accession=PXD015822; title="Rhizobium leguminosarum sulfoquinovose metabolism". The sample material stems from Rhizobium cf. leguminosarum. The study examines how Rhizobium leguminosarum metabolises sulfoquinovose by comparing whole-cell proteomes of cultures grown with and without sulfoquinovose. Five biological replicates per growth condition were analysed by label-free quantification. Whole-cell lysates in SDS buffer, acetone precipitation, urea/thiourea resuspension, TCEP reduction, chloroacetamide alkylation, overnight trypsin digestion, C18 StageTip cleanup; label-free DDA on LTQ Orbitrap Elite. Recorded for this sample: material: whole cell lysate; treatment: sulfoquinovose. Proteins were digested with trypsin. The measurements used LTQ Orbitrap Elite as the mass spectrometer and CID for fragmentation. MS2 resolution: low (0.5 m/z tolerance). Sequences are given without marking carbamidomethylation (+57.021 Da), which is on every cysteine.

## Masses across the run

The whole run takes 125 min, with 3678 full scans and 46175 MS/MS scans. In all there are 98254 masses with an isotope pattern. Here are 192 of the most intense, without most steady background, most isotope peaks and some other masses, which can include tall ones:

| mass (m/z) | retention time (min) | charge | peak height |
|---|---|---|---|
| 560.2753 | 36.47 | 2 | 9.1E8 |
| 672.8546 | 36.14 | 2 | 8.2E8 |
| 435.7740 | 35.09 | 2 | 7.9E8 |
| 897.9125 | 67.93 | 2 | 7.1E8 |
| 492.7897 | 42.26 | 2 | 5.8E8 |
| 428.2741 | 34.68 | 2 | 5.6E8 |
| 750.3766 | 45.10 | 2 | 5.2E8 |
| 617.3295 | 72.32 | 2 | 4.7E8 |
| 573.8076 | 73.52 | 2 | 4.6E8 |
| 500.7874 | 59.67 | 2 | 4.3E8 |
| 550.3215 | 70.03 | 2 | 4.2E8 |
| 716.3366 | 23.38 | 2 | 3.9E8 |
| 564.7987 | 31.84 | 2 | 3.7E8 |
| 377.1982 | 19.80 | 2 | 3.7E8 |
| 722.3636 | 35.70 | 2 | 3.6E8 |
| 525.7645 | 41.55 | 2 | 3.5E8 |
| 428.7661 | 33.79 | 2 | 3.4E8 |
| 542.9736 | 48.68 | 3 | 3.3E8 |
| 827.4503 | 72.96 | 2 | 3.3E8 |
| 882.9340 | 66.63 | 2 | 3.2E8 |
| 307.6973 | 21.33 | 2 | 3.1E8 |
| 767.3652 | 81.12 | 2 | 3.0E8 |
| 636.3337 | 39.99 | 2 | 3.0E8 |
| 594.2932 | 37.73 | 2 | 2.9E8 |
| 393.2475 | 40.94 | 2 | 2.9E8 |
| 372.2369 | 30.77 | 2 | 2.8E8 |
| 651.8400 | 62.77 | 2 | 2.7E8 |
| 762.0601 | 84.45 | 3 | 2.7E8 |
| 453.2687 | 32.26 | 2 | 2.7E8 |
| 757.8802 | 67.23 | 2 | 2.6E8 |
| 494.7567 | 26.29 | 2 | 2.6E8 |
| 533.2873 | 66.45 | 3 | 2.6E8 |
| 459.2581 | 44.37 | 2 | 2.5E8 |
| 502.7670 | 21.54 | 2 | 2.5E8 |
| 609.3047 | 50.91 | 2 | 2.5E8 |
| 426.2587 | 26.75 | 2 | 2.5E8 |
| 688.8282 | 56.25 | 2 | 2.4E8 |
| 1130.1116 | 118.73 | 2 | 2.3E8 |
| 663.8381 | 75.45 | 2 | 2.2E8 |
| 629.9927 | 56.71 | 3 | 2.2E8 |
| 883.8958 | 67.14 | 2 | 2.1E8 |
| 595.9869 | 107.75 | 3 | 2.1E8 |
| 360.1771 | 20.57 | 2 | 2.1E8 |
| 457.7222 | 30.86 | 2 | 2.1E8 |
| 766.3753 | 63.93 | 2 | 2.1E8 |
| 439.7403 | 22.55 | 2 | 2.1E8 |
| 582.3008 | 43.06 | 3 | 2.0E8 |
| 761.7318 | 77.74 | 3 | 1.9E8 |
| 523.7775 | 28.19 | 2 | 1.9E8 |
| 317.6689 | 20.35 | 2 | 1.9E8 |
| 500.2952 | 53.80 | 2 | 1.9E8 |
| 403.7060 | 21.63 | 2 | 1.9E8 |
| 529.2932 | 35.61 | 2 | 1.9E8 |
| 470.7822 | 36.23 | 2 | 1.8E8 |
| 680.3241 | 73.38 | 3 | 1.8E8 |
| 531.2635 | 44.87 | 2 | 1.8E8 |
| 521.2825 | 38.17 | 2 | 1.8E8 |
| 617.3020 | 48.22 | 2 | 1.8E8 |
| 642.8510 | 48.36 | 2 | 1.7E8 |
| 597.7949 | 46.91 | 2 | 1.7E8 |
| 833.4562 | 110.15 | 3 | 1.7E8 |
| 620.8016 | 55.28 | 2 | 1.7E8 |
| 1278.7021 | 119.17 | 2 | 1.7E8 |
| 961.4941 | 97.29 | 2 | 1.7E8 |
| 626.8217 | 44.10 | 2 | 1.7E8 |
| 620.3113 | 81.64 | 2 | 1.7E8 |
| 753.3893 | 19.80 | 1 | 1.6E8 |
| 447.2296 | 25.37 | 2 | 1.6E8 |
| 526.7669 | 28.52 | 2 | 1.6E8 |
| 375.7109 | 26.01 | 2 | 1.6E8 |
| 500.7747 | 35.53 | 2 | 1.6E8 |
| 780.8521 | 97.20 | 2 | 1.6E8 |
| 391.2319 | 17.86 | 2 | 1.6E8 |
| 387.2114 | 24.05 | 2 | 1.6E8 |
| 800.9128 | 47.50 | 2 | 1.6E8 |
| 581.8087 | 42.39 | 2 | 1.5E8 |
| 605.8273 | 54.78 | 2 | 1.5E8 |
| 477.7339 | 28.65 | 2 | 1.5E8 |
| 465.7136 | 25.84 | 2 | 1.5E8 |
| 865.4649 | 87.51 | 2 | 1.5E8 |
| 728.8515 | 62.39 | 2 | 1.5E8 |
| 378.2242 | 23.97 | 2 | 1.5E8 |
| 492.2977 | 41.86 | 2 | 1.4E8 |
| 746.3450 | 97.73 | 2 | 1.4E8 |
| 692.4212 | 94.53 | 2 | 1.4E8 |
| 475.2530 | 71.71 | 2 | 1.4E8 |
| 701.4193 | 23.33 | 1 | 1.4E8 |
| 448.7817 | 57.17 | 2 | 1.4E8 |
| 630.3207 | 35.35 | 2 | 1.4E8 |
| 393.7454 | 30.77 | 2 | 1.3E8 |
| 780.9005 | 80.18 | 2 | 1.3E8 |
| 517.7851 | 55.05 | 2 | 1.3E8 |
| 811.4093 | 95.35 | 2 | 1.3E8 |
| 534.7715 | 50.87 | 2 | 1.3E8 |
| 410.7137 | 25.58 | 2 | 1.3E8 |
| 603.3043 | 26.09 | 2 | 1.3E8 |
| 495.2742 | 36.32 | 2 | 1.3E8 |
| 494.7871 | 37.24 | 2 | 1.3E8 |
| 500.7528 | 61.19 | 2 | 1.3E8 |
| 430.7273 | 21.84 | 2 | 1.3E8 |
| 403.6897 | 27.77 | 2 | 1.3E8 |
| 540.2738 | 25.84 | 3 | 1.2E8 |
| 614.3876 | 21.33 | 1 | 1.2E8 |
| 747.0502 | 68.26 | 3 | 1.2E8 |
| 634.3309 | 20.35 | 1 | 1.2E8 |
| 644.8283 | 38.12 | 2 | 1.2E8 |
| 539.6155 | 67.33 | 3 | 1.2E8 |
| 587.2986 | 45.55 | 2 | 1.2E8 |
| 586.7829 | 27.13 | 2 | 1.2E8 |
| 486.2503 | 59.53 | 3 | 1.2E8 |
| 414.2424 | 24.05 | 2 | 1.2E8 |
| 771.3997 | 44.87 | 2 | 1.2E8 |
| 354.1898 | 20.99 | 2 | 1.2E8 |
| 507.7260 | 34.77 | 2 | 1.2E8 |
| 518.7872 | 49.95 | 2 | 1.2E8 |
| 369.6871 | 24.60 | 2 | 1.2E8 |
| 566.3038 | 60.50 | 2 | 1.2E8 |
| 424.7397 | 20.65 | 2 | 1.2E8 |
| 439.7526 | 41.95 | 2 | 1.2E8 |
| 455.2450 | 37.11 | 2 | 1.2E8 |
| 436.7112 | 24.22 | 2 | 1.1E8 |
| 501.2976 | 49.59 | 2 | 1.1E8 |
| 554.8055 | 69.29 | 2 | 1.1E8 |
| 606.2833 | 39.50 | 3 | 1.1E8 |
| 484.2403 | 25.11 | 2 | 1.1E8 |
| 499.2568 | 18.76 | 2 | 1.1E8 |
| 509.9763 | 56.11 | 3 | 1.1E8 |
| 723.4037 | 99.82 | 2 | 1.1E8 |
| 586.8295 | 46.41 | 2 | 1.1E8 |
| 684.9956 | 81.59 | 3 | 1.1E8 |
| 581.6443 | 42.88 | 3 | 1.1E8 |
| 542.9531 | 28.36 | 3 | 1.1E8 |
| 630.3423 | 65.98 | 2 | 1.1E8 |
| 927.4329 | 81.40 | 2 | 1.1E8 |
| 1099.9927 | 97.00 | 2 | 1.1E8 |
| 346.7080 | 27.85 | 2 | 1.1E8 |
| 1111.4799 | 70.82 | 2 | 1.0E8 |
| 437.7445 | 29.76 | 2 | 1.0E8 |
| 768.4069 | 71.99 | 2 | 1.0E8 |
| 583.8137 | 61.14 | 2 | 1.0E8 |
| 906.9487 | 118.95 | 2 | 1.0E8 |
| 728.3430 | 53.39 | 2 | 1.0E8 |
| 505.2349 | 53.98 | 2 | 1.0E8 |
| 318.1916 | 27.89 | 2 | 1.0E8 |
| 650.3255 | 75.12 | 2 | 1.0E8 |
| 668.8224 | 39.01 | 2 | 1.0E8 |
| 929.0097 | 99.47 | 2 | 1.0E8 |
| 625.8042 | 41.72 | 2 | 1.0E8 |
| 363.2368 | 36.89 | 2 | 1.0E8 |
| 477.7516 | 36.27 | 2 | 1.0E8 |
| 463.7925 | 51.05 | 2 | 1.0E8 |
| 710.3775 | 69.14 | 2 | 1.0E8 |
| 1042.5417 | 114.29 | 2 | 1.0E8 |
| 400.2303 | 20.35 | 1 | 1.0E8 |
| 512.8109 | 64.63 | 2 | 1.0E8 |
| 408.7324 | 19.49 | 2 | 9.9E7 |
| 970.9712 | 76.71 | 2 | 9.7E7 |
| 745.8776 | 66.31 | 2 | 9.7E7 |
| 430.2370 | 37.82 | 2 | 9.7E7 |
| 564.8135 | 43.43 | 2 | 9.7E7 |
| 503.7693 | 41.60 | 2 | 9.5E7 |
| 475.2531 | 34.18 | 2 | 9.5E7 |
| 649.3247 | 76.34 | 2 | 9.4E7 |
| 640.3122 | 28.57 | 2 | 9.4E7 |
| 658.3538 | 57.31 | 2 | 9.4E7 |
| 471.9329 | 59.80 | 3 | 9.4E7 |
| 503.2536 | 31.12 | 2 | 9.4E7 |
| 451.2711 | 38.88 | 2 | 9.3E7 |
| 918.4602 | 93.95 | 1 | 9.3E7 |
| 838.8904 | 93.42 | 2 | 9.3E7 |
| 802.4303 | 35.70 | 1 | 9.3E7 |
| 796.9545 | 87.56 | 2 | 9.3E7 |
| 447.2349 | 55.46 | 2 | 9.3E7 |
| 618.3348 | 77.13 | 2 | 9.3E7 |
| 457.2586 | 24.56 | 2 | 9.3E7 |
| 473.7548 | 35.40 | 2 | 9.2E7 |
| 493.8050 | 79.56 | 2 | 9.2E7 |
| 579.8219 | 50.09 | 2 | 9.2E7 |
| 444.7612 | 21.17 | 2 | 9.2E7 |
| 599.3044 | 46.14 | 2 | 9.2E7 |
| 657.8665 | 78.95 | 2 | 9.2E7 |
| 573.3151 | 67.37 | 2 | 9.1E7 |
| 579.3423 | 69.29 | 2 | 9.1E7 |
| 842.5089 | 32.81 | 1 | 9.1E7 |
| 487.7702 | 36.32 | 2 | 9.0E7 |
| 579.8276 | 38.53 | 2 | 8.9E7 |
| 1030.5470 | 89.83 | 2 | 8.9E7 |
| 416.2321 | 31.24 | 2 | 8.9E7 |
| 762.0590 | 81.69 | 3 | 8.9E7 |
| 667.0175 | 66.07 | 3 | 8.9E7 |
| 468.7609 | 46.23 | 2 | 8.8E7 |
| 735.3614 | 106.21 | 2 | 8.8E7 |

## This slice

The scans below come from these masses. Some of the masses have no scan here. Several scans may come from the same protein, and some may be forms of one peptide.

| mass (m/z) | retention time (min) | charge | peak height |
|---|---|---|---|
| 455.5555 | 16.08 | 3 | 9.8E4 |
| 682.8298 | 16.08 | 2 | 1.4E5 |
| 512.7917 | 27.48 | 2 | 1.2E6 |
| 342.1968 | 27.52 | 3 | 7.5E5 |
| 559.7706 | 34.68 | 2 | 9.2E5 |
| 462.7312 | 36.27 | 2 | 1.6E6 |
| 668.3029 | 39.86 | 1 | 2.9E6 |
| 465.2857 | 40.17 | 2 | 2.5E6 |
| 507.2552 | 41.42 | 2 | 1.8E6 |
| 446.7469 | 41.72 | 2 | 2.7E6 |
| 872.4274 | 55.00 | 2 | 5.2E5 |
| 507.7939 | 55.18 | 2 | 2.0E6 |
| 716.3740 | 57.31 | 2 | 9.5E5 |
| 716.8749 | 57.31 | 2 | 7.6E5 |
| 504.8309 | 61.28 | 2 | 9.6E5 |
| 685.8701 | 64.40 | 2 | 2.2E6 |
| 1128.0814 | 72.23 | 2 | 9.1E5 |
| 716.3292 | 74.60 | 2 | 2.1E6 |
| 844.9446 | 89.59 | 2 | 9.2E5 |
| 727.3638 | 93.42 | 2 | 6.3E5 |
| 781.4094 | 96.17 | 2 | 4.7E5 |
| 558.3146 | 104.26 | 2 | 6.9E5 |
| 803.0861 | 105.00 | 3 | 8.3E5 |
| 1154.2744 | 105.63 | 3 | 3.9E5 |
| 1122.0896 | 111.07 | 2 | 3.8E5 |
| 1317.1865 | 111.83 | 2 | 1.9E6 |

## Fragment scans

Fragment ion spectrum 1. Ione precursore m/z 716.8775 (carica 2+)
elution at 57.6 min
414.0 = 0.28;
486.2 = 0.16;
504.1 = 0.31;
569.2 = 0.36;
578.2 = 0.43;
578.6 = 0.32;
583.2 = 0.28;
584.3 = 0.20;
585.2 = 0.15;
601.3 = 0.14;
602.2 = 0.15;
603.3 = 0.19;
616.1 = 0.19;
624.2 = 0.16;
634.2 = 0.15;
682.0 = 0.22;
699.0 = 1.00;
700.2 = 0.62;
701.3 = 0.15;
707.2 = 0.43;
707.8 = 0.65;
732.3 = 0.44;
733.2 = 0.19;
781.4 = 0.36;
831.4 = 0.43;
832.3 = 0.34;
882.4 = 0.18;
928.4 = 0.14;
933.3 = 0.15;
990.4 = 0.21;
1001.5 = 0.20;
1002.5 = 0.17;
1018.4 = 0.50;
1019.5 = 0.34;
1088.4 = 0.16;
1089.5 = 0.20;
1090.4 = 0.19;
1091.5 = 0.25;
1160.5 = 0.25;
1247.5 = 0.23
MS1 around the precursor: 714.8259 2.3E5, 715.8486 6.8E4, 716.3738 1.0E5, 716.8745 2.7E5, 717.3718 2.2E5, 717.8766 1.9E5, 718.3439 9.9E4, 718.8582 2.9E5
Fragment assignments: 414.0 -> b(6)-NH3+, 486.2 -> y(4)-H2O+, 504.1 -> y(4)+, 583.2 -> b(8)-H2O+, 601.3 -> b(8)+, 603.3 -> y(5)+, 707.2 -> parent-H2O++, 732.3 -> y(6)+, 733.2 -> y(6)+ 13C, 831.4 -> y(7)+, 928.4 -> b(11)+, 1001.5 -> y(9)+, 1088.4 -> y(10)+
Leading candidate: GSGAASGLVEVSELR as its M+1 isotope (99%)

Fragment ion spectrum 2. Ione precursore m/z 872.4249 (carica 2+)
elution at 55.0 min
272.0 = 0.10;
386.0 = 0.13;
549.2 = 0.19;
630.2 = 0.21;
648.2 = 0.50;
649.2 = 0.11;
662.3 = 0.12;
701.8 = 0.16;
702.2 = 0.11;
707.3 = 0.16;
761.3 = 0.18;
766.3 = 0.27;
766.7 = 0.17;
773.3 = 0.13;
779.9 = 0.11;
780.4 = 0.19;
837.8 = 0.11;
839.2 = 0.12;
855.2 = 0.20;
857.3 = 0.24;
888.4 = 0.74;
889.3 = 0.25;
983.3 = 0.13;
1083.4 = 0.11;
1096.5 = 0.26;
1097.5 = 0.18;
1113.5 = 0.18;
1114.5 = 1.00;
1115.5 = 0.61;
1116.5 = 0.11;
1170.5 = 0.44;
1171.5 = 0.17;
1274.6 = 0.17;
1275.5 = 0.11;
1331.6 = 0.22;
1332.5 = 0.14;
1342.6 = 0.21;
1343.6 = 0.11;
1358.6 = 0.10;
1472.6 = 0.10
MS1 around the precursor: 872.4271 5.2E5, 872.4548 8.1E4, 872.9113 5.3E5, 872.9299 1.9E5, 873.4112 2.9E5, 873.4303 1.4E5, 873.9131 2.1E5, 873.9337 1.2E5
Fragment assignments: 272.0 -> y(2)+, 386.0 -> y(3)+, 630.2 -> b(6)+, 648.2 -> y(5)+, 649.2 -> y(5)+ 13C, 701.8 -> y(12)++, 761.3 -> y(6)+, 766.3 -> y(13)++, 855.2 -> b(8)+, 983.3 -> b(9)+, 1096.5 -> b(10)+, 1097.5 -> b(10)+ 13C, 1114.5 -> y(9)+, 1115.5 -> y(9)+ 13C, 1274.6 -> y(10)+, 1275.5 -> y(10)+ 13C, 1331.6 -> y(11)+, 1332.5 -> y(11)+ 13C, 1358.6 -> b(12)+, 1472.6 -> b(13)+
Leading candidate: IVEAGCPQQIFDNPR (99%)

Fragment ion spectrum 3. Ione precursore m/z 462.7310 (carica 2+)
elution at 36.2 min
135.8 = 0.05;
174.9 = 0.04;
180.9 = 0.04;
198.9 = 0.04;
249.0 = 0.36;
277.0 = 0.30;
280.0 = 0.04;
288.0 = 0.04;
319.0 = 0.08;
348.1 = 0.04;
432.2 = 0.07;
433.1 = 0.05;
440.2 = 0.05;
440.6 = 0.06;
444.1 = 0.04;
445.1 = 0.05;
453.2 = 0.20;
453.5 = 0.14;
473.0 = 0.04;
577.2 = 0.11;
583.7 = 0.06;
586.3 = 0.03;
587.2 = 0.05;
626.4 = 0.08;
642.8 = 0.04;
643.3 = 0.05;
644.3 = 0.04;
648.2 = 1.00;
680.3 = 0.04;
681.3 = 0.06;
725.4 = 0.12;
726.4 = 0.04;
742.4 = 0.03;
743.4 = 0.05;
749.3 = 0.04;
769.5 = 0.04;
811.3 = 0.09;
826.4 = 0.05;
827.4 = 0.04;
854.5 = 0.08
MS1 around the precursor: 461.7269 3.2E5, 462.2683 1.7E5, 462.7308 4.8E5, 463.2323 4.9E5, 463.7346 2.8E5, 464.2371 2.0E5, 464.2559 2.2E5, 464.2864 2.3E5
Fragment assignments: 174.9 -> y(1)+, 249.0 -> a(2)+, 277.0 -> b(2)+, 348.1 -> b(3)+, 444.1 -> y(3)-H2O+, 453.5 -> parent-H2O++, 577.2 -> y(4)+, 648.2 -> y(5)+, 811.3 -> y(6)+
Leading candidate: LYADTWR (60%)

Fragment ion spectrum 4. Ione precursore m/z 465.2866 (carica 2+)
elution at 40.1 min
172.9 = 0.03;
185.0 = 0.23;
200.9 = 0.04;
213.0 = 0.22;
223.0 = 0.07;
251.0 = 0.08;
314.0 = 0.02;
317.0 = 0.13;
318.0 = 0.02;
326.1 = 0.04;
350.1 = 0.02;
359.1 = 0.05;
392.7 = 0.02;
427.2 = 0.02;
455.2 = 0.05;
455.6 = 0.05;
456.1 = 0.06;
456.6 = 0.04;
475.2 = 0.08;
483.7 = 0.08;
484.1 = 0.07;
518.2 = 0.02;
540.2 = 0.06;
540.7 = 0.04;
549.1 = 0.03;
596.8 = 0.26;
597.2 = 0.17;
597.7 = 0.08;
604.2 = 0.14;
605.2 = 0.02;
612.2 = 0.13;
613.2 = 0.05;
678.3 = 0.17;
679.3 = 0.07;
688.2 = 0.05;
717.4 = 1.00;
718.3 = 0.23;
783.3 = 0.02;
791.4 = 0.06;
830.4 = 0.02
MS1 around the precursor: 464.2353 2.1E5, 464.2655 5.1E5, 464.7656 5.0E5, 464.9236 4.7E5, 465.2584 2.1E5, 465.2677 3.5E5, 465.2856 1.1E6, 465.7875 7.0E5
Fragment assignments: 185.0 -> a(2)+, 213.0 -> b(2)+, 317.0 -> y(3)+, 326.1 -> b(3)+, 359.1 -> y(7)++, 427.2 -> a(4)+, 455.2 -> b(4)+, 475.2 -> y(5)+, 604.2 -> y(6)+, 605.2 -> y(6)+ 13C, 717.4 -> y(7)+, 718.3 -> y(7)+ 13C, 783.3 -> b(8)+, 830.4 -> y(8)+
Leading candidate: VILEGTGLK (99%)

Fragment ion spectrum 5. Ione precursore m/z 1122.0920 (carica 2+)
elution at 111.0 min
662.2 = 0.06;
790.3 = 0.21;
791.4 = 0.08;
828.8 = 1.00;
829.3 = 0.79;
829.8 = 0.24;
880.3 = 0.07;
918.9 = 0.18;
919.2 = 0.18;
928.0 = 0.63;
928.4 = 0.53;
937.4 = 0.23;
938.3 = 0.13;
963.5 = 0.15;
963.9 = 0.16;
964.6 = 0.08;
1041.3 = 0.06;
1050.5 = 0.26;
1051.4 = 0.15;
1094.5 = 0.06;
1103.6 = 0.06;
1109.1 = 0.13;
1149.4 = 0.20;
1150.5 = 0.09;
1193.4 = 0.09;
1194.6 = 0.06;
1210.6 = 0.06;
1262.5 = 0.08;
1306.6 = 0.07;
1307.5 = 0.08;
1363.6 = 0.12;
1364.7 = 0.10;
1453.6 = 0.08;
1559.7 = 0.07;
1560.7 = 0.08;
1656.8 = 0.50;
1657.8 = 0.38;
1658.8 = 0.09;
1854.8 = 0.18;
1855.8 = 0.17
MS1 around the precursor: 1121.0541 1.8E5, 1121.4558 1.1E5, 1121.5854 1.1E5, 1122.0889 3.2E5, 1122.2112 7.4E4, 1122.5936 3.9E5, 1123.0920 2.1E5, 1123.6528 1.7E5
Fragment assignments: 662.2 -> y(6)+, 790.3 -> y(8)+, 791.4 -> y(8)+ 13C, 828.8 -> y(16)++, 880.3 -> b(9)+, 928.0 -> y(18)++, 937.4 -> y(9)+, 938.3 -> y(9)+ 13C, 963.9 -> y(19)++, 1050.5 -> y(10)+, 1051.4 -> y(10)+ 13C, 1094.5 -> b(11)+, 1149.4 -> y(11)+, 1150.5 -> y(11)+ 13C, 1193.4 -> b(12)+, 1194.6 -> b(12)+ 13C, 1262.5 -> y(12)+, 1306.6 -> b(13)+, 1363.6 -> y(13)+, 1364.7 -> y(13)+ 13C, 1453.6 -> b(14)+, 1559.7 -> y(15)+, 1560.7 -> y(15)+ 13C, 1656.8 -> y(16)+, 1657.8 -> y(16)+ 13C, 1854.8 -> b(19)+ or y(18)+
Leading candidate: MDAAPTPPVTLVIFGATGDLTR (99%)

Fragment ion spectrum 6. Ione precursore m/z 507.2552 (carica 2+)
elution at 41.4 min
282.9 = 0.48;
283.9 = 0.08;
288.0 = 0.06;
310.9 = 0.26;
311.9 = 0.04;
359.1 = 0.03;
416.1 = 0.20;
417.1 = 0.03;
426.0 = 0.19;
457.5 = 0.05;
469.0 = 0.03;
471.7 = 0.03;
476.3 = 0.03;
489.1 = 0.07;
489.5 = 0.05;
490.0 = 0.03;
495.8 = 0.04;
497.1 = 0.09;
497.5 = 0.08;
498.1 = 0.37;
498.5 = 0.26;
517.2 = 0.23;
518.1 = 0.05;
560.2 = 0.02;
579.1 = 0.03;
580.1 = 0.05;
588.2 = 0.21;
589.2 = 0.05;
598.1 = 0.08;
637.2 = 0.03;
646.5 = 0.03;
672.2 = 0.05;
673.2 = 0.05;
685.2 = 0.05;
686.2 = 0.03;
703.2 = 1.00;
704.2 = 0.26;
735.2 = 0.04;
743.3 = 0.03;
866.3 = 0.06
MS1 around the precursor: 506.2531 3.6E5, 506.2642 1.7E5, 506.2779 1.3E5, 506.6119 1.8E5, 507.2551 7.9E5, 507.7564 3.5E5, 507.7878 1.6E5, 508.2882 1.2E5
Fragment assignments: 282.9 -> a(2)+, 288.0 -> y(2)+, 310.9 -> b(2)+, 359.1 -> y(3)+, 416.1 -> y(4)+, 417.1 -> y(4)+ 13C, 426.0 -> b(3)+, 497.1 -> b(4)+, 498.1 -> parent-H2O++, 517.2 -> y(5)+, 518.1 -> y(5)+ 13C, 580.1 -> b(5)-H2O+, 588.2 -> y(6)+, 589.2 -> y(6)+ 13C, 598.1 -> b(5)+, 637.2 -> b(6)-H2O+, 685.2 -> y(7)-H2O+, 703.2 -> y(7)+, 704.2 -> y(7)+ 13C, 866.3 -> y(8)+
Leading candidate: FYDATGALR (99%)

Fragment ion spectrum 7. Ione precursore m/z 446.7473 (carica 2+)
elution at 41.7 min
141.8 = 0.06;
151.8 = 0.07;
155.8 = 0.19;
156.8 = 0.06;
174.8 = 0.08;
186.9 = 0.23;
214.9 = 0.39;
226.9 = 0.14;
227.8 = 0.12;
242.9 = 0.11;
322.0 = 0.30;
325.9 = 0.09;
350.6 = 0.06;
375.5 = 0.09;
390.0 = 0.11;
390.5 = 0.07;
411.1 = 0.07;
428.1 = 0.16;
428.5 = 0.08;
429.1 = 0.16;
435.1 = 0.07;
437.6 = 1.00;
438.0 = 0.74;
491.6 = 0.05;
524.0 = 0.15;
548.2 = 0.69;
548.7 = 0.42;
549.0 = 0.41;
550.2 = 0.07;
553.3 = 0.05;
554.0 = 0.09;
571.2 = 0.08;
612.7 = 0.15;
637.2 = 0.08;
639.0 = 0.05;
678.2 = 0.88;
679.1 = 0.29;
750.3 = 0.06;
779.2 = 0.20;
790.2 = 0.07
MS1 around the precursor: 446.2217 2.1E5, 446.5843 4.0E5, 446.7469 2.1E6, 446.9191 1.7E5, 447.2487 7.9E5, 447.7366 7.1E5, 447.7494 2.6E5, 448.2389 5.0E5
Fragment assignments: 174.8 -> y(1)+, 186.9 -> a(2)+, 214.9 -> b(2)+, 322.0 -> y(2)+, 325.9 -> b(3)-H2O+, 390.0 -> y(6)++, 435.1 -> y(3)+, 437.6 -> parent-H2O++, 554.0 -> b(5)-NH3+, 571.2 -> b(5)+, 678.2 -> y(5)+, 679.1 -> y(5)+ 13C, 779.2 -> y(6)+
Leading candidate: LTENIFR (95%)

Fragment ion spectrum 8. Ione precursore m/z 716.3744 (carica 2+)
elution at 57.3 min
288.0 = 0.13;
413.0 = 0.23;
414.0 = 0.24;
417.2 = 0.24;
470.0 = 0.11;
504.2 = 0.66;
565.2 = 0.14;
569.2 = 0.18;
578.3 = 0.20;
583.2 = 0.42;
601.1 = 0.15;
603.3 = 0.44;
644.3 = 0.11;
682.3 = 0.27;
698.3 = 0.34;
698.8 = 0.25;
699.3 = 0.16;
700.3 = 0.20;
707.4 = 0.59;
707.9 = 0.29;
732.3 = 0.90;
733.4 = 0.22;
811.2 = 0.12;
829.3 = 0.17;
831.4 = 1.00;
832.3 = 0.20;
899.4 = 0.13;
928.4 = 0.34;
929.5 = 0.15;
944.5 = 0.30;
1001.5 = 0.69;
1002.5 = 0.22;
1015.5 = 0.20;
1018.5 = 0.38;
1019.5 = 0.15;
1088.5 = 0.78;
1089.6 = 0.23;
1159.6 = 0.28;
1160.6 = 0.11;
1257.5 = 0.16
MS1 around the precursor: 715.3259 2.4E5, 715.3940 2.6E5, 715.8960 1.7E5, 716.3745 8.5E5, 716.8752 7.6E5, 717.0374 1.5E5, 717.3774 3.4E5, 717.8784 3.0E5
Fragment assignments: 288.0 -> y(2)+, 413.0 -> b(6)-H2O+, 417.2 -> y(3)+, 504.2 -> y(4)+, 583.2 -> b(8)-H2O+, 601.1 -> b(8)+, 603.3 -> y(5)+, 644.3 -> y(13)++, 682.3 -> b(9)-H2O+, 700.3 -> b(9)+, 707.4 -> parent-H2O++, 732.3 -> y(6)+, 733.4 -> y(6)+ 13C, 811.2 -> b(10)-H2O+, 829.3 -> b(10)+, 831.4 -> y(7)+, 832.3 -> y(7)+ 13C, 928.4 -> b(11)+, 929.5 -> b(11)+ 13C, 944.5 -> y(8)+, 1001.5 -> y(9)+, 1002.5 -> y(9)+ 13C, 1015.5 -> b(12)+, 1088.5 -> y(10)+, 1089.6 -> y(10)+ 13C, 1159.6 -> y(11)+, 1160.6 -> y(11)+ 13C, 1257.5 -> b(14)+
Leading candidate: GSGAASGLVEVSELR (99%)

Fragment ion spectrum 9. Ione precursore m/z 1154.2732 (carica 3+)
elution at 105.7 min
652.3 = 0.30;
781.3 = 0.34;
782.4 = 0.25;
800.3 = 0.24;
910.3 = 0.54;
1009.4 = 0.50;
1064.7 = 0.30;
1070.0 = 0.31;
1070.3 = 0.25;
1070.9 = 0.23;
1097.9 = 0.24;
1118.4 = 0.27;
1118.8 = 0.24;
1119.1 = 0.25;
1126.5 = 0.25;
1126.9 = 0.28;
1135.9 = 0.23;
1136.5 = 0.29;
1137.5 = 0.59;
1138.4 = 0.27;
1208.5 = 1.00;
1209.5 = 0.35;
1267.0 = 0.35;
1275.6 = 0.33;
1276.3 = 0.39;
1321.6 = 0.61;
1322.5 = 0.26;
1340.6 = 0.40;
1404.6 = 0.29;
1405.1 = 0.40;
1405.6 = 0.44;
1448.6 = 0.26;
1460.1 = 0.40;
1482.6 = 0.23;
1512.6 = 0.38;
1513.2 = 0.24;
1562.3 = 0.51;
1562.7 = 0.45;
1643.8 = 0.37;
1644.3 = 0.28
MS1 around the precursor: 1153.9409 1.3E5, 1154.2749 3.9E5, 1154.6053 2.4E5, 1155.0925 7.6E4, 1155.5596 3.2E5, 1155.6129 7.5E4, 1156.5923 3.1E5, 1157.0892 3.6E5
Fragment assignments: 652.3 -> y(5)+, 781.3 -> y(6)+, 800.3 -> b(16)++, 910.3 -> y(7)+, 1009.4 -> y(8)+, 1070.3 -> b(21)++, 1097.9 -> y(30)+++, 1126.9 -> b(22)++, 1136.5 -> y(21)-H2O++, 1137.5 -> y(9)+, 1138.4 -> y(9)+ 13C, 1208.5 -> y(10)+, 1209.5 -> y(10)+ 13C, 1276.3 -> b(25)++, 1321.6 -> y(11)+, 1322.5 -> y(11)+ 13C, 1340.6 -> b(26)++, 1405.6 -> b(27)++, 1448.6 -> b(28)++, 1512.6 -> b(29)++, 1562.3 -> b(30)++, 1562.7 -> y(13)+, 1643.8 -> b(31)++
Leading candidate: VAIEKPFGTDLASAQALN[+0.9840]AQILAQVEESQVYR (40%); else VAIEKPFGTDLASAQALNAQILAQVEESQVYR as its M+1 isotope (30%); else VAIEKPFGTDLASAQALNAQ[+0.9840]ILAQVEESQVYR (5%); else VAIEKPFGTDLASAQ[+0.9840]ALNAQILAQVEESQVYR (5%)
Either deamidation, or the instrument picked a heavier isotope.

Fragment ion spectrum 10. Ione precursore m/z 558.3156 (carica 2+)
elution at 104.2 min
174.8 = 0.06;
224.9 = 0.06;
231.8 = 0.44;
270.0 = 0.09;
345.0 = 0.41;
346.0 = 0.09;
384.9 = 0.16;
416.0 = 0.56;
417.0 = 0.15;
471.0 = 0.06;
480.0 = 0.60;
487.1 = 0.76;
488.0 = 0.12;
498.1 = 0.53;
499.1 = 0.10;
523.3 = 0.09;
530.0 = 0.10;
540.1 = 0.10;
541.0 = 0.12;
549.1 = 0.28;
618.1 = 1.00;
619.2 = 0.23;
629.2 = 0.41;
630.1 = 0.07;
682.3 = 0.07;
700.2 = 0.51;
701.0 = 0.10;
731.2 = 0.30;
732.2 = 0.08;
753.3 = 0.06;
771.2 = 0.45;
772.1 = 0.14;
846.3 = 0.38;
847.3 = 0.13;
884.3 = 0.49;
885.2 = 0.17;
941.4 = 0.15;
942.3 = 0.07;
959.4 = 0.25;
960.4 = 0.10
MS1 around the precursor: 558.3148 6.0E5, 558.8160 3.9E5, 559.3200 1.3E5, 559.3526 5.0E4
Fragment assignments: 174.8 -> y(1)+, 231.8 -> y(2)+, 270.0 -> b(3)+, 345.0 -> y(3)+, 384.9 -> b(4)+, 416.0 -> y(4)+, 417.0 -> y(4)+ 13C, 480.0 -> y(9)++, 487.1 -> y(5)+, 488.0 -> y(5)+ 13C, 498.1 -> b(5)+, 499.1 -> b(5)+ 13C, 549.1 -> parent-H2O++, 618.1 -> y(6)+, 619.2 -> y(6)+ 13C, 629.2 -> b(6)+, 630.1 -> b(6)+ 13C, 682.3 -> b(7)-H2O+, 700.2 -> b(7)+, 701.0 -> b(7)+ 13C, 731.2 -> y(7)+, 732.2 -> y(7)+ 13C, 753.3 -> b(8)-H2O+, 771.2 -> b(8)+, 772.1 -> b(8)+ 13C, 846.3 -> y(8)+, 847.3 -> y(8)+ 13C, 884.3 -> b(9)+, 885.2 -> b(9)+ 13C, 941.4 -> b(10)+, 959.4 -> y(9)+, 960.4 -> y(9)+ 13C
Leading candidate: GVLDLMAALGR (99%)

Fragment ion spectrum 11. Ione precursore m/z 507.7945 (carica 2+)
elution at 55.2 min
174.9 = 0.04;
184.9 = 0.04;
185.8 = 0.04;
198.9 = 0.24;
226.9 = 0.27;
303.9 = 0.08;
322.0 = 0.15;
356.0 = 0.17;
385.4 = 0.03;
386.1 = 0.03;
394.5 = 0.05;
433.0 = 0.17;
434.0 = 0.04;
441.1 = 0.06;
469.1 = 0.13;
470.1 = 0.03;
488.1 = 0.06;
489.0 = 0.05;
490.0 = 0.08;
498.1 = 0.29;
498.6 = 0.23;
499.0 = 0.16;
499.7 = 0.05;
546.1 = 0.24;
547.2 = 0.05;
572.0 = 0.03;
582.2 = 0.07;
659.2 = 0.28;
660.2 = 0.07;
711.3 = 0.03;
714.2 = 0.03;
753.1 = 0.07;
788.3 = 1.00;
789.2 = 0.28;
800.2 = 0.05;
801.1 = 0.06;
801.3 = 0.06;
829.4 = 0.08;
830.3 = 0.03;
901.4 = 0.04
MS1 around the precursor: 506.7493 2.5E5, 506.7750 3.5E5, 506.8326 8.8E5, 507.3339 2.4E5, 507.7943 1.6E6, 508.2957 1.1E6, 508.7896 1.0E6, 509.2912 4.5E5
Fragment assignments: 174.9 -> y(1)+, 198.9 -> a(2)+, 226.9 -> b(2)+, 303.9 -> y(2)+, 356.0 -> b(3)+, 394.5 -> y(6)++, 433.0 -> y(3)+, 434.0 -> y(3)+ 13C, 469.1 -> b(4)+, 470.1 -> b(4)+ 13C, 498.6 -> parent-H2O++, 546.1 -> y(4)+, 547.2 -> y(4)+ 13C, 582.2 -> b(5)+, 659.2 -> y(5)+, 660.2 -> y(5)+ 13C, 711.3 -> b(6)+, 788.3 -> y(6)+, 789.2 -> y(6)+ 13C, 901.4 -> y(7)+
Leading candidate: LIEIIEER (65%); else LIELIEER (30%)
These differ only by I and L, which have the same mass.

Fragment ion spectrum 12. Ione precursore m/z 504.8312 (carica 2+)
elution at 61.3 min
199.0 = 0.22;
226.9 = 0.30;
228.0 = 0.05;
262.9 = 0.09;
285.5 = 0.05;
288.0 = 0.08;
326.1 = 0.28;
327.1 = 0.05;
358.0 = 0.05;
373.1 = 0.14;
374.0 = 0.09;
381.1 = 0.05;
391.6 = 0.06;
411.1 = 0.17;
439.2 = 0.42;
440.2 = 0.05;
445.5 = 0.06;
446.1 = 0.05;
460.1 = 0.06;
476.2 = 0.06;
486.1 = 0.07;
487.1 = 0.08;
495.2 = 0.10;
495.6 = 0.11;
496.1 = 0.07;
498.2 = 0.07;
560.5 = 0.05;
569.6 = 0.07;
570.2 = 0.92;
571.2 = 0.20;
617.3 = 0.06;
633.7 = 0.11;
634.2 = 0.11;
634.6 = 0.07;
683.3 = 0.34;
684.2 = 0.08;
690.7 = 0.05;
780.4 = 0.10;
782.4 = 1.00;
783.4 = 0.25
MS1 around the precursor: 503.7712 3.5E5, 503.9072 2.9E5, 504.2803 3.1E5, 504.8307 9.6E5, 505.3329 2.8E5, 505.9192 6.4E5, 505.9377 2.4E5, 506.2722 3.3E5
Fragment assignments: 199.0 -> a(2)+, 226.9 -> b(2)+, 285.5 -> y(5)++, 288.0 -> y(2)+, 326.1 -> b(3)+, 391.6 -> y(7)++, 439.2 -> b(4)+, 440.2 -> b(4)+ 13C, 495.6 -> parent-H2O++, 570.2 -> y(5)+, 571.2 -> y(5)+ 13C, 683.3 -> y(6)+, 684.2 -> y(6)+ 13C, 782.4 -> y(7)+, 783.4 -> y(7)+ 13C
Leading candidate: LIVIPQGIR (75%)

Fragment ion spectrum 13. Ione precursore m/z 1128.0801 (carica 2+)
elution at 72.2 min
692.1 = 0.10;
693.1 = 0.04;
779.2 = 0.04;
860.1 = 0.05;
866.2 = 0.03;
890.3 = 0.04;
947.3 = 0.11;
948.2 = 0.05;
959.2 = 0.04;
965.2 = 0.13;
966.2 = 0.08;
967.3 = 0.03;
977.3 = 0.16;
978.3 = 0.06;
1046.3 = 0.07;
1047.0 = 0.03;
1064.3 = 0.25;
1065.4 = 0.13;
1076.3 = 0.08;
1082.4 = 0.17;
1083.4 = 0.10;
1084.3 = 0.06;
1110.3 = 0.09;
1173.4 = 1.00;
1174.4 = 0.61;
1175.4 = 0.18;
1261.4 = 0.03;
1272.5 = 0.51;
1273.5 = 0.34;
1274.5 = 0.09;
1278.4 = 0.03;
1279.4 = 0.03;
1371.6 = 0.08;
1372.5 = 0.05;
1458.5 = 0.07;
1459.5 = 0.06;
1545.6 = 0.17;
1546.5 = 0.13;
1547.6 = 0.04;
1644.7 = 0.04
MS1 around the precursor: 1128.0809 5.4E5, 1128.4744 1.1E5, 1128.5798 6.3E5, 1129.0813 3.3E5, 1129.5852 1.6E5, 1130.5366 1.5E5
Fragment assignments: 692.1 -> b(7)-H2O+, 779.2 -> b(8)-H2O+, 866.2 -> b(9)-H2O+, 890.3 -> y(9)+, 959.2 -> y(10)-H2O+, 965.2 -> b(10)-H2O+, 966.2 -> b(10)-H2O+ 13C, 977.3 -> y(10)+, 978.3 -> y(10)+ 13C, 1064.3 -> b(11)-H2O+, 1065.4 -> b(11)-H2O+ 13C, 1076.3 -> y(11)+, 1082.4 -> b(11)+, 1083.4 -> b(11)+ 13C, 1173.4 -> y(12)+, 1174.4 -> y(12)+ 13C, 1272.5 -> y(13)+, 1273.5 -> y(13)+ 13C, 1278.4 -> b(13)+, 1279.4 -> b(13)+ 13C, 1371.6 -> y(14)+, 1372.5 -> y(14)+ 13C, 1458.5 -> y(15)+, 1459.5 -> y(15)+ 13C, 1545.6 -> y(16)+, 1546.5 -> y(16)+ 13C, 1644.7 -> y(17)+
Leading candidate: TFYGAAVSSVVPVSSNATAEAVK (90%)

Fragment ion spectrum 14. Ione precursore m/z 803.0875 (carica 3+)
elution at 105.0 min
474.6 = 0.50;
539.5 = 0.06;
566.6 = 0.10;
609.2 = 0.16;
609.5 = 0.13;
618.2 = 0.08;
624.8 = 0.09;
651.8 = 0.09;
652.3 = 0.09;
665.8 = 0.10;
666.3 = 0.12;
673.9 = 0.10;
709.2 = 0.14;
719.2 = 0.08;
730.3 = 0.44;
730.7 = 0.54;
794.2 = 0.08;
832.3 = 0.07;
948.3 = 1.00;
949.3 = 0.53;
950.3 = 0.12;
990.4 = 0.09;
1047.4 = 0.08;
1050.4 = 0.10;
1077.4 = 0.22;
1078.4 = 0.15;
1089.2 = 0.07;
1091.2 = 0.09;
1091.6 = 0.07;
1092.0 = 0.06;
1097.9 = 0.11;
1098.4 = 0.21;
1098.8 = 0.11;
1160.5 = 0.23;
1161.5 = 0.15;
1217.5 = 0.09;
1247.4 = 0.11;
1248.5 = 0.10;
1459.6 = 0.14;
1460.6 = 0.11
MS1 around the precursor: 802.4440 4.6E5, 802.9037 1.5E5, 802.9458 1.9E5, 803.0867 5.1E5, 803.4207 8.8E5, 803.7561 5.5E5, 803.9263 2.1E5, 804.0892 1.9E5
Fragment assignments: 474.6 -> y(8)++, 539.5 -> y(9)++, 609.5 -> b(12)++, 624.8 -> y(11)++, 666.3 -> b(13)++, 709.2 -> y(13)++, 730.7 -> b(14)++, 794.2 -> y(6)+, 948.3 -> y(8)+, 949.3 -> y(8)+ 13C, 990.4 -> b(9)+, 1047.4 -> b(10)+, 1077.4 -> y(9)+, 1078.4 -> y(9)+ 13C, 1089.2 -> y(20)-H2O++, 1098.4 -> y(20)++, 1160.5 -> b(11)+, 1161.5 -> b(11)+ 13C, 1217.5 -> b(12)+, 1247.4 -> y(11)+, 1248.5 -> y(11)+ 13C, 1459.6 -> b(14)+, 1460.6 -> b(14)+ 13C
Leading candidate: LVGEDLHILGIGIEPGDDEFLR (90%)

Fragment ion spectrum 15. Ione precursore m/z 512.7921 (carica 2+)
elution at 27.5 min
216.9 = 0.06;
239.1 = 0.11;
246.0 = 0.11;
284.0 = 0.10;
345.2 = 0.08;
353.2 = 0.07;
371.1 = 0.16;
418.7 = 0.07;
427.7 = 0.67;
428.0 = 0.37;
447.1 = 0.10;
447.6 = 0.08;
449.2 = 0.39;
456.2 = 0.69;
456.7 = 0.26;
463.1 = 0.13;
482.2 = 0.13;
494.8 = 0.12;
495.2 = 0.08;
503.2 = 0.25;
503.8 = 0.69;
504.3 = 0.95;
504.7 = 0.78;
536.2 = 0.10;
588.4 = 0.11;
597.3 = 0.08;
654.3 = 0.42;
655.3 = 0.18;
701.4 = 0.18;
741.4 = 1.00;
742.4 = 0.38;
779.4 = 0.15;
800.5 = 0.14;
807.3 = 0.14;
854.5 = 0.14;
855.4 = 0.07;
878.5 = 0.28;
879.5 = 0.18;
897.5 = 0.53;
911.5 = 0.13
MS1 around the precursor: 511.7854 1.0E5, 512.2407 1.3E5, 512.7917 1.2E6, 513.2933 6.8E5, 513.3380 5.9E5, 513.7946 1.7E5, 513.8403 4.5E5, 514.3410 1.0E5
Fragment assignments: 246.0 -> y(2)+, 284.0 -> b(3)+, 345.2 -> y(3)+, 353.2 -> b(4)-H2O+, 371.1 -> b(4)+ or y(7)++, 418.7 -> y(8)-H2O++, 427.7 -> y(8)++, 456.2 -> y(9)++, 482.2 -> y(4)+, 503.8 -> parent-H2O++, 597.3 -> y(5)+, 654.3 -> y(6)+, 655.3 -> y(6)+ 13C, 741.4 -> y(7)+, 742.4 -> y(7)+ 13C, 779.4 -> b(8)+, 854.5 -> y(8)+, 855.4 -> y(8)+ 13C, 878.5 -> b(9)+, 879.5 -> b(9)+ 13C, 911.5 -> y(9)+
Leading candidate: LGLSGDHVVK (99%)

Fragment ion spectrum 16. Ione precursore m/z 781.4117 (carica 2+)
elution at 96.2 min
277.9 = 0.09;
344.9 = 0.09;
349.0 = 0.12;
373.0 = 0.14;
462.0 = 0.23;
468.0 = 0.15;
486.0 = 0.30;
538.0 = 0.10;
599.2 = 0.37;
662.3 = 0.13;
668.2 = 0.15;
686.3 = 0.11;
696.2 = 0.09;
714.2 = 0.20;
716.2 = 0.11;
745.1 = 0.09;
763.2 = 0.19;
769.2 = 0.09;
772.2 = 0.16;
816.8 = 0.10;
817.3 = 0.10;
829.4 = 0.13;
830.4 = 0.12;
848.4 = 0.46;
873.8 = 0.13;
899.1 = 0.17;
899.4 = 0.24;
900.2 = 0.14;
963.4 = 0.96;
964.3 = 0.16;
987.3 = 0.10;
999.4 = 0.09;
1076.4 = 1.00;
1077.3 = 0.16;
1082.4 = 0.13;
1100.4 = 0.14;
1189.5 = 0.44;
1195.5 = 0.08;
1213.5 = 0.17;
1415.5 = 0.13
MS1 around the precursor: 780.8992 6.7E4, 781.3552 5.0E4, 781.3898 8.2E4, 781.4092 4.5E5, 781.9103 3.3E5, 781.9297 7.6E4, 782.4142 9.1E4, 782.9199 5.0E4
Fragment assignments: 277.9 -> y(2)+, 344.9 -> a(4)+, 349.0 -> y(3)+, 373.0 -> b(4)+, 462.0 -> y(4)+, 468.0 -> b(5)-H2O+, 486.0 -> b(5)+, 599.2 -> b(6)+, 662.3 -> y(6)+, 686.3 -> a(7)+, 696.2 -> b(7)-H2O+, 714.2 -> b(7)+, 772.2 -> parent-H2O++, 848.4 -> y(8)+, 963.4 -> y(9)+, 964.3 -> y(9)+ 13C, 987.3 -> b(10)+, 1076.4 -> y(10)+, 1077.3 -> y(10)+ 13C, 1082.4 -> b(11)-H2O+, 1100.4 -> b(11)+, 1189.5 -> y(11)+, 1195.5 -> b(12)-H2O+, 1213.5 -> b(12)+, 1415.5 -> b(14)+
Leading candidate: SGDILLDGESILAMK (99%)

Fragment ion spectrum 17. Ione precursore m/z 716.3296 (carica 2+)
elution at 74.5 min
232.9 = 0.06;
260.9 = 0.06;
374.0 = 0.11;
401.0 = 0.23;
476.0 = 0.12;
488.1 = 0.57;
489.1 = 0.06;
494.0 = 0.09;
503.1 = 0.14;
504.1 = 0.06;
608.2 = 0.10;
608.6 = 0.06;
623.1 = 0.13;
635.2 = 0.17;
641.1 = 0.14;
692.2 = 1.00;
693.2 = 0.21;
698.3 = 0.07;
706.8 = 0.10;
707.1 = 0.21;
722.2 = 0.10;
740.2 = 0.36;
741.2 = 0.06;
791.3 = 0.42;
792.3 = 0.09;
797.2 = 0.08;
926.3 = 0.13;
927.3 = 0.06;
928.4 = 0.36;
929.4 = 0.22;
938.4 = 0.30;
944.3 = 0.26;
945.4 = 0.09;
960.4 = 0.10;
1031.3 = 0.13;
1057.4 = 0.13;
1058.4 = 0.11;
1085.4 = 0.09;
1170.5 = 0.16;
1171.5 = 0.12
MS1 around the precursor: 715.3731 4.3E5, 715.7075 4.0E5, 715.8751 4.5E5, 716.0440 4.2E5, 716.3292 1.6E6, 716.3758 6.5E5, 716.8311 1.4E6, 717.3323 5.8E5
Fragment assignments: 401.0 -> y(3)+, 476.0 -> b(5)-H2O+, 488.1 -> y(4)+, 489.1 -> y(4)+ 13C, 494.0 -> b(5)+, 623.1 -> b(6)-H2O+, 635.2 -> y(5)+, 641.1 -> b(6)+, 692.2 -> y(6)+, 693.2 -> y(6)+ 13C, 707.1 -> parent-H2O++, 722.2 -> b(7)-H2O+, 740.2 -> b(7)+, 741.2 -> b(7)+ 13C, 791.3 -> y(7)+, 792.3 -> y(7)+ 13C, 797.2 -> b(8)+, 926.3 -> b(9)-H2O+, 938.4 -> y(8)+, 944.3 -> b(9)+, 945.4 -> b(9)+ 13C, 1031.3 -> b(10)+, 1085.4 -> y(9)+
Leading candidate: SGSDFFVGFSPER (99%)

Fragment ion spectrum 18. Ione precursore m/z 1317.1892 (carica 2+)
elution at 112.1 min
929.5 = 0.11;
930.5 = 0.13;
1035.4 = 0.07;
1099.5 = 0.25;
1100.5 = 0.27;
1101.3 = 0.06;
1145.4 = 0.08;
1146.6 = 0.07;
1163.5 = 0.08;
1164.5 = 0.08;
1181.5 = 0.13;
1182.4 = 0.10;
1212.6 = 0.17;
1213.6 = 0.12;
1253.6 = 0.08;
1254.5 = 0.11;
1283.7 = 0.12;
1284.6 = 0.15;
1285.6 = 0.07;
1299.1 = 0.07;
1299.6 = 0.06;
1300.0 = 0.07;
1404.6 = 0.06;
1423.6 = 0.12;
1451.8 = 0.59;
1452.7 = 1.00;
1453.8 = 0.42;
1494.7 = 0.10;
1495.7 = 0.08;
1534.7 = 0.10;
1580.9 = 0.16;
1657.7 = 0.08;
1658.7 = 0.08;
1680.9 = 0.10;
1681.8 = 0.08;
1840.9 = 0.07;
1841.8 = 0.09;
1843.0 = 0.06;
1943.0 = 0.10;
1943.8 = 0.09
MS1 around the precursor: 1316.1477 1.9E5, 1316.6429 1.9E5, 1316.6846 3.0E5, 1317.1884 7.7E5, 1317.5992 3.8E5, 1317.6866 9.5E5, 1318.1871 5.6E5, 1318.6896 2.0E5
Fragment assignments: none made
Leading candidate: unknown

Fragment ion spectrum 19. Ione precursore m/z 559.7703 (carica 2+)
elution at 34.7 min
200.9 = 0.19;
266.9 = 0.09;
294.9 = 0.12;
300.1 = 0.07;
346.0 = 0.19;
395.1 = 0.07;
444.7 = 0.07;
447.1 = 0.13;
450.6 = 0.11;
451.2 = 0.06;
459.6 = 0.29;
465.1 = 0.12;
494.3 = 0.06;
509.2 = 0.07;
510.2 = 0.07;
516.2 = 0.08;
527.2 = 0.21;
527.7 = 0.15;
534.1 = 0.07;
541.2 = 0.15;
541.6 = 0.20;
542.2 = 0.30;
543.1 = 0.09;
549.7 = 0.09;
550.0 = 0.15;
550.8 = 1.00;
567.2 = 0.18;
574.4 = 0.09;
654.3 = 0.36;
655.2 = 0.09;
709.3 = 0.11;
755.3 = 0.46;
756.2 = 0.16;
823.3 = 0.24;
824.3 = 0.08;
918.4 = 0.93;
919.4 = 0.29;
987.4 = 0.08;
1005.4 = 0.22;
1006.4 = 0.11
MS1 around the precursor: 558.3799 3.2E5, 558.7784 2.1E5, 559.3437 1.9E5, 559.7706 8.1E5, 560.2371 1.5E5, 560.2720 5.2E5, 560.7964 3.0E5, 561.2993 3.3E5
Fragment assignments: 395.1 -> y(3)+, 447.1 -> b(4)-H2O+, 459.6 -> y(8)++, 465.1 -> b(4)+, 494.3 -> y(9)-H2O++, 510.2 -> y(4)+, 534.1 -> b(5)-H2O+, 550.8 -> parent-H2O++, 567.2 -> y(5)+, 654.3 -> y(6)+, 655.2 -> y(6)+ 13C, 755.3 -> y(7)+, 756.2 -> y(7)+ 13C, 918.4 -> y(8)+, 919.4 -> y(8)+ 13C, 987.4 -> y(9)-H2O+, 1005.4 -> y(9)+, 1006.4 -> y(9)+ 13C
Leading candidate: ISYTSGDFTK (99%)

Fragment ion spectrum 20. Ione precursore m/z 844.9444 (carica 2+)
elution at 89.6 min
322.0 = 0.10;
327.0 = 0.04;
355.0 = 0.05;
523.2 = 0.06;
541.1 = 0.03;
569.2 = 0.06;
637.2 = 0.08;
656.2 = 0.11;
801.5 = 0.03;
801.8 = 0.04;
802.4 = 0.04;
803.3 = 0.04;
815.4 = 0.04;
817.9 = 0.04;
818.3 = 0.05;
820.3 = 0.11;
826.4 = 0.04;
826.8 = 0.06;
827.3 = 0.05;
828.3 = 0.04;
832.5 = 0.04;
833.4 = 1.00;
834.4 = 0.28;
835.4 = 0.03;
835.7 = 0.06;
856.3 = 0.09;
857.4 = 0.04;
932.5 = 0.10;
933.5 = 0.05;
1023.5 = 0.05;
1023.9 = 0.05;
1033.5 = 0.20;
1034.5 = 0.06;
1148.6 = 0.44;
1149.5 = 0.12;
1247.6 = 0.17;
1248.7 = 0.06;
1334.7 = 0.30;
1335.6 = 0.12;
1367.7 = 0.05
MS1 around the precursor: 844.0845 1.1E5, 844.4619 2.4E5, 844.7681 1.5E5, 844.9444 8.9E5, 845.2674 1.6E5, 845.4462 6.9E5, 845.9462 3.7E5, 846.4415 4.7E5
Fragment assignments: 322.0 -> y(2)+, 355.0 -> b(4)+, 523.2 -> b(6)-H2O+, 541.1 -> b(6)+, 637.2 -> y(5)+, 656.2 -> b(7)+, 801.5 -> y(15)++, 815.4 -> y(7)-H2O+, 833.4 -> y(7)+, 834.4 -> y(7)+ 13C, 856.3 -> b(9)+, 857.4 -> b(9)+ 13C, 932.5 -> y(8)+, 933.5 -> y(8)+ 13C, 1033.5 -> y(9)+, 1148.6 -> y(10)+, 1149.5 -> y(10)+ 13C, 1247.6 -> y(11)+, 1248.7 -> y(11)+ 13C, 1334.7 -> y(12)+, 1335.6 -> y(12)+ 13C, 1367.7 -> b(14)+
Leading candidate: SPGLSVDTVPVSLDFR (99%)

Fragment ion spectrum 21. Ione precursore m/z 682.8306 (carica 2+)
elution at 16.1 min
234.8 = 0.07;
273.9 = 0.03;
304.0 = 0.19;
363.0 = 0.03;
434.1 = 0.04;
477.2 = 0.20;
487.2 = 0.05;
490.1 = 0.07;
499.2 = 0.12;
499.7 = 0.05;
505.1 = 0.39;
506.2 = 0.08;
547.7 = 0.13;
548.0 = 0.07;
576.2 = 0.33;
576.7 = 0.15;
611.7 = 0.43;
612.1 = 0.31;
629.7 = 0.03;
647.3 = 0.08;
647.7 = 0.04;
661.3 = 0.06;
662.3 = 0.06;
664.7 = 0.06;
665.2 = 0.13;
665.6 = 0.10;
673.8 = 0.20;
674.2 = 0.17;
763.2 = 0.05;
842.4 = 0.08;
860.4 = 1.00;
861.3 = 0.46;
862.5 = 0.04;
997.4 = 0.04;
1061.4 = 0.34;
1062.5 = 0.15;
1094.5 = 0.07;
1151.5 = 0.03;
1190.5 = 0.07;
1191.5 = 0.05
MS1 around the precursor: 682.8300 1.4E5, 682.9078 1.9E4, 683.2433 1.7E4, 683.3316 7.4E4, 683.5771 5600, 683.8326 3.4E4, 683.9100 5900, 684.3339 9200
Fragment assignments: 304.0 -> y(2)+, 477.2 -> a(6)+, 490.1 -> y(9)-H2O++, 499.2 -> y(9)++, 505.1 -> b(6)+, 506.2 -> b(6)+ 13C, 547.7 -> y(10)++, 576.2 -> y(11)++, 611.7 -> y(12)++, 647.3 -> y(13)++, 662.3 -> y(6)+, 673.8 -> parent-H2O++, 763.2 -> y(7)+, 842.4 -> y(8)-H2O+, 860.4 -> y(8)+, 997.4 -> y(9)+, 1061.4 -> b(12)+, 1062.5 -> b(12)+ 13C, 1094.5 -> y(10)+, 1151.5 -> y(11)+, 1190.5 -> b(13)+, 1191.5 -> b(13)+ 13C
Leading candidate: AAAGPHPTGTAEER (99%)

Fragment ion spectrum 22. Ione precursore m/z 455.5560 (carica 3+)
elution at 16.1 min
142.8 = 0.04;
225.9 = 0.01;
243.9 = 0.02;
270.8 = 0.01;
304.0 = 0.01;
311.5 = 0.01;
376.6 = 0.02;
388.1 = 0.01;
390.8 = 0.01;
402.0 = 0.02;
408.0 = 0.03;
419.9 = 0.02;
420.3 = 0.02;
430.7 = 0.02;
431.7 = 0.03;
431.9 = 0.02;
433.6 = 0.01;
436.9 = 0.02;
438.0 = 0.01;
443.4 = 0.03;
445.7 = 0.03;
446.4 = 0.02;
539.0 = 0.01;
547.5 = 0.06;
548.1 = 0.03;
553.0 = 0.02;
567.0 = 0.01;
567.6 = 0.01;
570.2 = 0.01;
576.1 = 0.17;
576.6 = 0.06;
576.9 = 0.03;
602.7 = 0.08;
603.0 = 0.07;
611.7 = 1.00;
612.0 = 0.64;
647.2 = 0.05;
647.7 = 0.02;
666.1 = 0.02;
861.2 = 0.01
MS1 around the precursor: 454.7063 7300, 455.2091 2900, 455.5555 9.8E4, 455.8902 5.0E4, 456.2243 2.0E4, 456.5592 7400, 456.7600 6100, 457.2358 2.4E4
The same neutral mass as scan 21, in a different charge state and at about the same time. Shared peaks include scan 21's y(10)++, y(11)++, y(12)++ and y(13)++.
Fragment assignments: 548.1 -> y(10)++, 576.1 -> y(11)++, 603.0 -> y(12)-H2O++, 611.7 -> y(12)++, 647.2 -> y(13)++
Leading candidate: AAAGPHPTGTAEER (99%)

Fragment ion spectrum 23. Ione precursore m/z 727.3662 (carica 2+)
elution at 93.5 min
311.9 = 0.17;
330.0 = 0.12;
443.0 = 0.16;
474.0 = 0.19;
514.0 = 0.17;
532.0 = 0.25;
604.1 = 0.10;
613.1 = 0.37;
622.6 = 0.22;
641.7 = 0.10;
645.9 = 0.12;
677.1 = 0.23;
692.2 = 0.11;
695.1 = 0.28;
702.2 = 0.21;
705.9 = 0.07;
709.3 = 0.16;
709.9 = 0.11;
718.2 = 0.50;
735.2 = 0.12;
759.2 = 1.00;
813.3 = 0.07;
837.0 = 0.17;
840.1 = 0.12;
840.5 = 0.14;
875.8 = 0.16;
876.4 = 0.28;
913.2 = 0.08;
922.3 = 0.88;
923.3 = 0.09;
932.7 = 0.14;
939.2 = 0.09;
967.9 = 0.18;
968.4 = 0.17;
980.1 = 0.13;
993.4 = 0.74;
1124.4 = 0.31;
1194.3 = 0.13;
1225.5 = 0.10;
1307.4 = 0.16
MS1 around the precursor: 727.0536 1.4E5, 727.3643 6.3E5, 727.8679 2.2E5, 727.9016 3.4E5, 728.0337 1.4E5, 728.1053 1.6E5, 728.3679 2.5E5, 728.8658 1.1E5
Fragment assignments: 311.9 -> b(3)-H2O+, 330.0 -> b(3)+, 443.0 -> b(4)-H2O+, 474.0 -> y(4)+, 514.0 -> b(5)-H2O+, 532.0 -> b(5)+, 604.1 -> y(11)-H2O++, 613.1 -> y(11)++, 677.1 -> b(6)-H2O+, 695.1 -> b(6)+, 702.2 -> y(6)+, 718.2 -> parent-H2O++, 759.2 -> y(7)+, 922.3 -> y(8)+, 923.3 -> y(8)+ 13C, 980.1 -> b(9)+, 993.4 -> y(9)+, 1124.4 -> y(10)+, 1194.3 -> b(11)+, 1225.5 -> y(11)+, 1307.4 -> b(12)+
Leading candidate: DLTMAYGDLDVLK (99%)

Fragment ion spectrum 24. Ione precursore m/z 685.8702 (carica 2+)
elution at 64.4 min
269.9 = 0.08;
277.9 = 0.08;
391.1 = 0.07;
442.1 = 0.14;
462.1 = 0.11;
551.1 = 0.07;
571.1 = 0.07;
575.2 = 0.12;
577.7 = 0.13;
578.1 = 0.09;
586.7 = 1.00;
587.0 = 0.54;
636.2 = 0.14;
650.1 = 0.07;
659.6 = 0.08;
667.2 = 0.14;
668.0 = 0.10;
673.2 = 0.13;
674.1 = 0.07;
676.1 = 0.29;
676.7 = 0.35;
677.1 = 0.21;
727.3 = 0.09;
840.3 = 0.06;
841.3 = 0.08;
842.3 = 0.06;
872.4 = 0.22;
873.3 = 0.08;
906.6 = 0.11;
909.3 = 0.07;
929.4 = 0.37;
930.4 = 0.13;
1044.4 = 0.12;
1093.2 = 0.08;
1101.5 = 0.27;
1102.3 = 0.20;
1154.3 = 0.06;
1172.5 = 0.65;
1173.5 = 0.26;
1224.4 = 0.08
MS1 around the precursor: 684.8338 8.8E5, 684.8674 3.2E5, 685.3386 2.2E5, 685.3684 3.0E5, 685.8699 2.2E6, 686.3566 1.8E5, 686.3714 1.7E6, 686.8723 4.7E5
Fragment assignments: 269.9 -> b(3)+, 277.9 -> y(2)+, 391.1 -> y(3)+, 442.1 -> b(5)+, 462.1 -> y(4)+, 551.1 -> y(11)++, 575.2 -> y(5)+, 577.7 -> y(12)-H2O++, 578.1 -> b(7)-H2O+, 586.7 -> y(12)++, 636.2 -> y(13)++, 676.7 -> parent-H2O++, 872.4 -> y(8)+, 873.3 -> y(8)+ 13C, 909.3 -> b(10)+, 929.4 -> y(9)+, 930.4 -> y(9)+ 13C, 1044.4 -> y(10)+, 1101.5 -> y(11)+, 1102.3 -> y(11)+ 13C, 1154.3 -> y(12)-H2O+, 1172.5 -> y(12)+, 1173.5 -> y(12)+ 13C, 1224.4 -> b(13)+
Leading candidate: VVAGDGPEALALMK (99%)

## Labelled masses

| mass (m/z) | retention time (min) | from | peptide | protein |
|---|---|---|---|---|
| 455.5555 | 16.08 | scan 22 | AAAGPHPTGTAEER | Amino acid ABC transporter permease/ATP-binding protein (A0A7Y2R0Z7) |
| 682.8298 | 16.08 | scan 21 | AAAGPHPTGTAEER | Amino acid ABC transporter permease/ATP-binding protein (A0A7Y2R0Z7) |
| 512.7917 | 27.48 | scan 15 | LGLSGDHVVK | a variant or close relative of UDP-N-acetyl-D-glucosamine dehydrogenase (A0A1B1CM04) |
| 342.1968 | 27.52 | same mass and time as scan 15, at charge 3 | LGLSGDHVVK | a variant or close relative of UDP-N-acetyl-D-glucosamine dehydrogenase (A0A1B1CM04) |
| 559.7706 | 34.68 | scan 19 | ISYTSGDFTK | zwf |
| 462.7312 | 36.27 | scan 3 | LYADTWR (uncertain) | zwf, if the peptide is right |
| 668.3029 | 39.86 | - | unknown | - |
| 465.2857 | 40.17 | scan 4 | VILEGTGLK | UDP-N-acetyl-D-glucosamine dehydrogenase (A0A1B1CM04) |
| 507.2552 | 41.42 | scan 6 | FYDATGALR | zwf |
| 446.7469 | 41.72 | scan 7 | LTENIFR | UDP-N-acetyl-D-glucosamine dehydrogenase (A0A1B1CM04) |
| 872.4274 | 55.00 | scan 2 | IVEAGCPQQIFDNPR | Amino acid ABC transporter permease/ATP-binding protein (A0A7Y2R0Z7) |
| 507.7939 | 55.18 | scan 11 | LIEIIEER (I or L uncertain) | UDP-N-acetyl-D-glucosamine dehydrogenase (A0A1B1CM04) |
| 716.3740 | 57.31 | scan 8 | GSGAASGLVEVSELR | Amino acid ABC transporter permease/ATP-binding protein (A0A7Y2R0Z7) |
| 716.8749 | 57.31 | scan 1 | GSGAASGLVEVSELR as its M+1 isotope | Amino acid ABC transporter permease/ATP-binding protein (A0A7Y2R0Z7) |
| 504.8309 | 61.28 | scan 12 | LIVIPQGIR (uncertain) | Amino acid ABC transporter permease/ATP-binding protein (A0A7Y2R0Z7), if the peptide is right |
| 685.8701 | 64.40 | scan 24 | VVAGDGPEALALMK | UDP-N-acetyl-D-glucosamine dehydrogenase (A0A1B1CM04) |
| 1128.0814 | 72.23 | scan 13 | TFYGAAVSSVVPVSSNATAEAVK | UDP-N-acetyl-D-glucosamine dehydrogenase (A0A1B1CM04) |
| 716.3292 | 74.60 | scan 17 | SGSDFFVGFSPER | UDP-N-acetyl-D-glucosamine dehydrogenase (A0A1B1CM04) |
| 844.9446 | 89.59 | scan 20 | SPGLSVDTVPVSLDFR | zwf |
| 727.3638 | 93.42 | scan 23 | DLTMAYGDLDVLK | Amino acid ABC transporter permease/ATP-binding protein (A0A7Y2R0Z7) |
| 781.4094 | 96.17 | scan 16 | SGDILLDGESILAMK | Amino acid ABC transporter permease/ATP-binding protein (A0A7Y2R0Z7) |
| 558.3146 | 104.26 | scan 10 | GVLDLMAALGR | Amino acid ABC transporter permease/ATP-binding protein (A0A7Y2R0Z7) |
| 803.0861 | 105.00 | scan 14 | LVGEDLHILGIGIEPGDDEFLR | zwf |
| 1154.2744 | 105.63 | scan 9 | VAIEKPFGTDLASAQALN[+0.9840]AQILAQVEESQVYR (uncertain) | zwf |
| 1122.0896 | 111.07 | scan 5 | MDAAPTPPVTLVIFGATGDLTR | zwf |
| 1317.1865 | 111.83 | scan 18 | unknown | - |

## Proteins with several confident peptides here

- Scans 1, 2, 8, 10, 16, 21, 22 and 23: 6 peptides of Amino acid ABC transporter permease/ATP-binding protein (HLI17_02905, A0A7Y2R0Z7, Rhizobium laguerreae). These scans cover residues 238-266, 279-291, 328-342, 445-455 and 485-499 of its 511 residues. Scan 12 may belong here too.
- Scans 4, 7, 11, 13, 15, 17 and 24: 7 peptides of UDP-N-acetyl-D-glucosamine dehydrogenase (BA011_31445, A0A1B1CM04, Rhizobium leguminosarum) or of its close relatives.
- Scans 5, 6, 9, 14, 19 and 20: 6 peptides of Glucose-6-phosphate 1-dehydrogenase (zwf, A0A7Y2R357, Rhizobium laguerreae). These scans cover residues 1-22, 37-58, 87-96, 147-178, 229-237 and 396-411 of its 502 residues. Scan 3 may belong here too.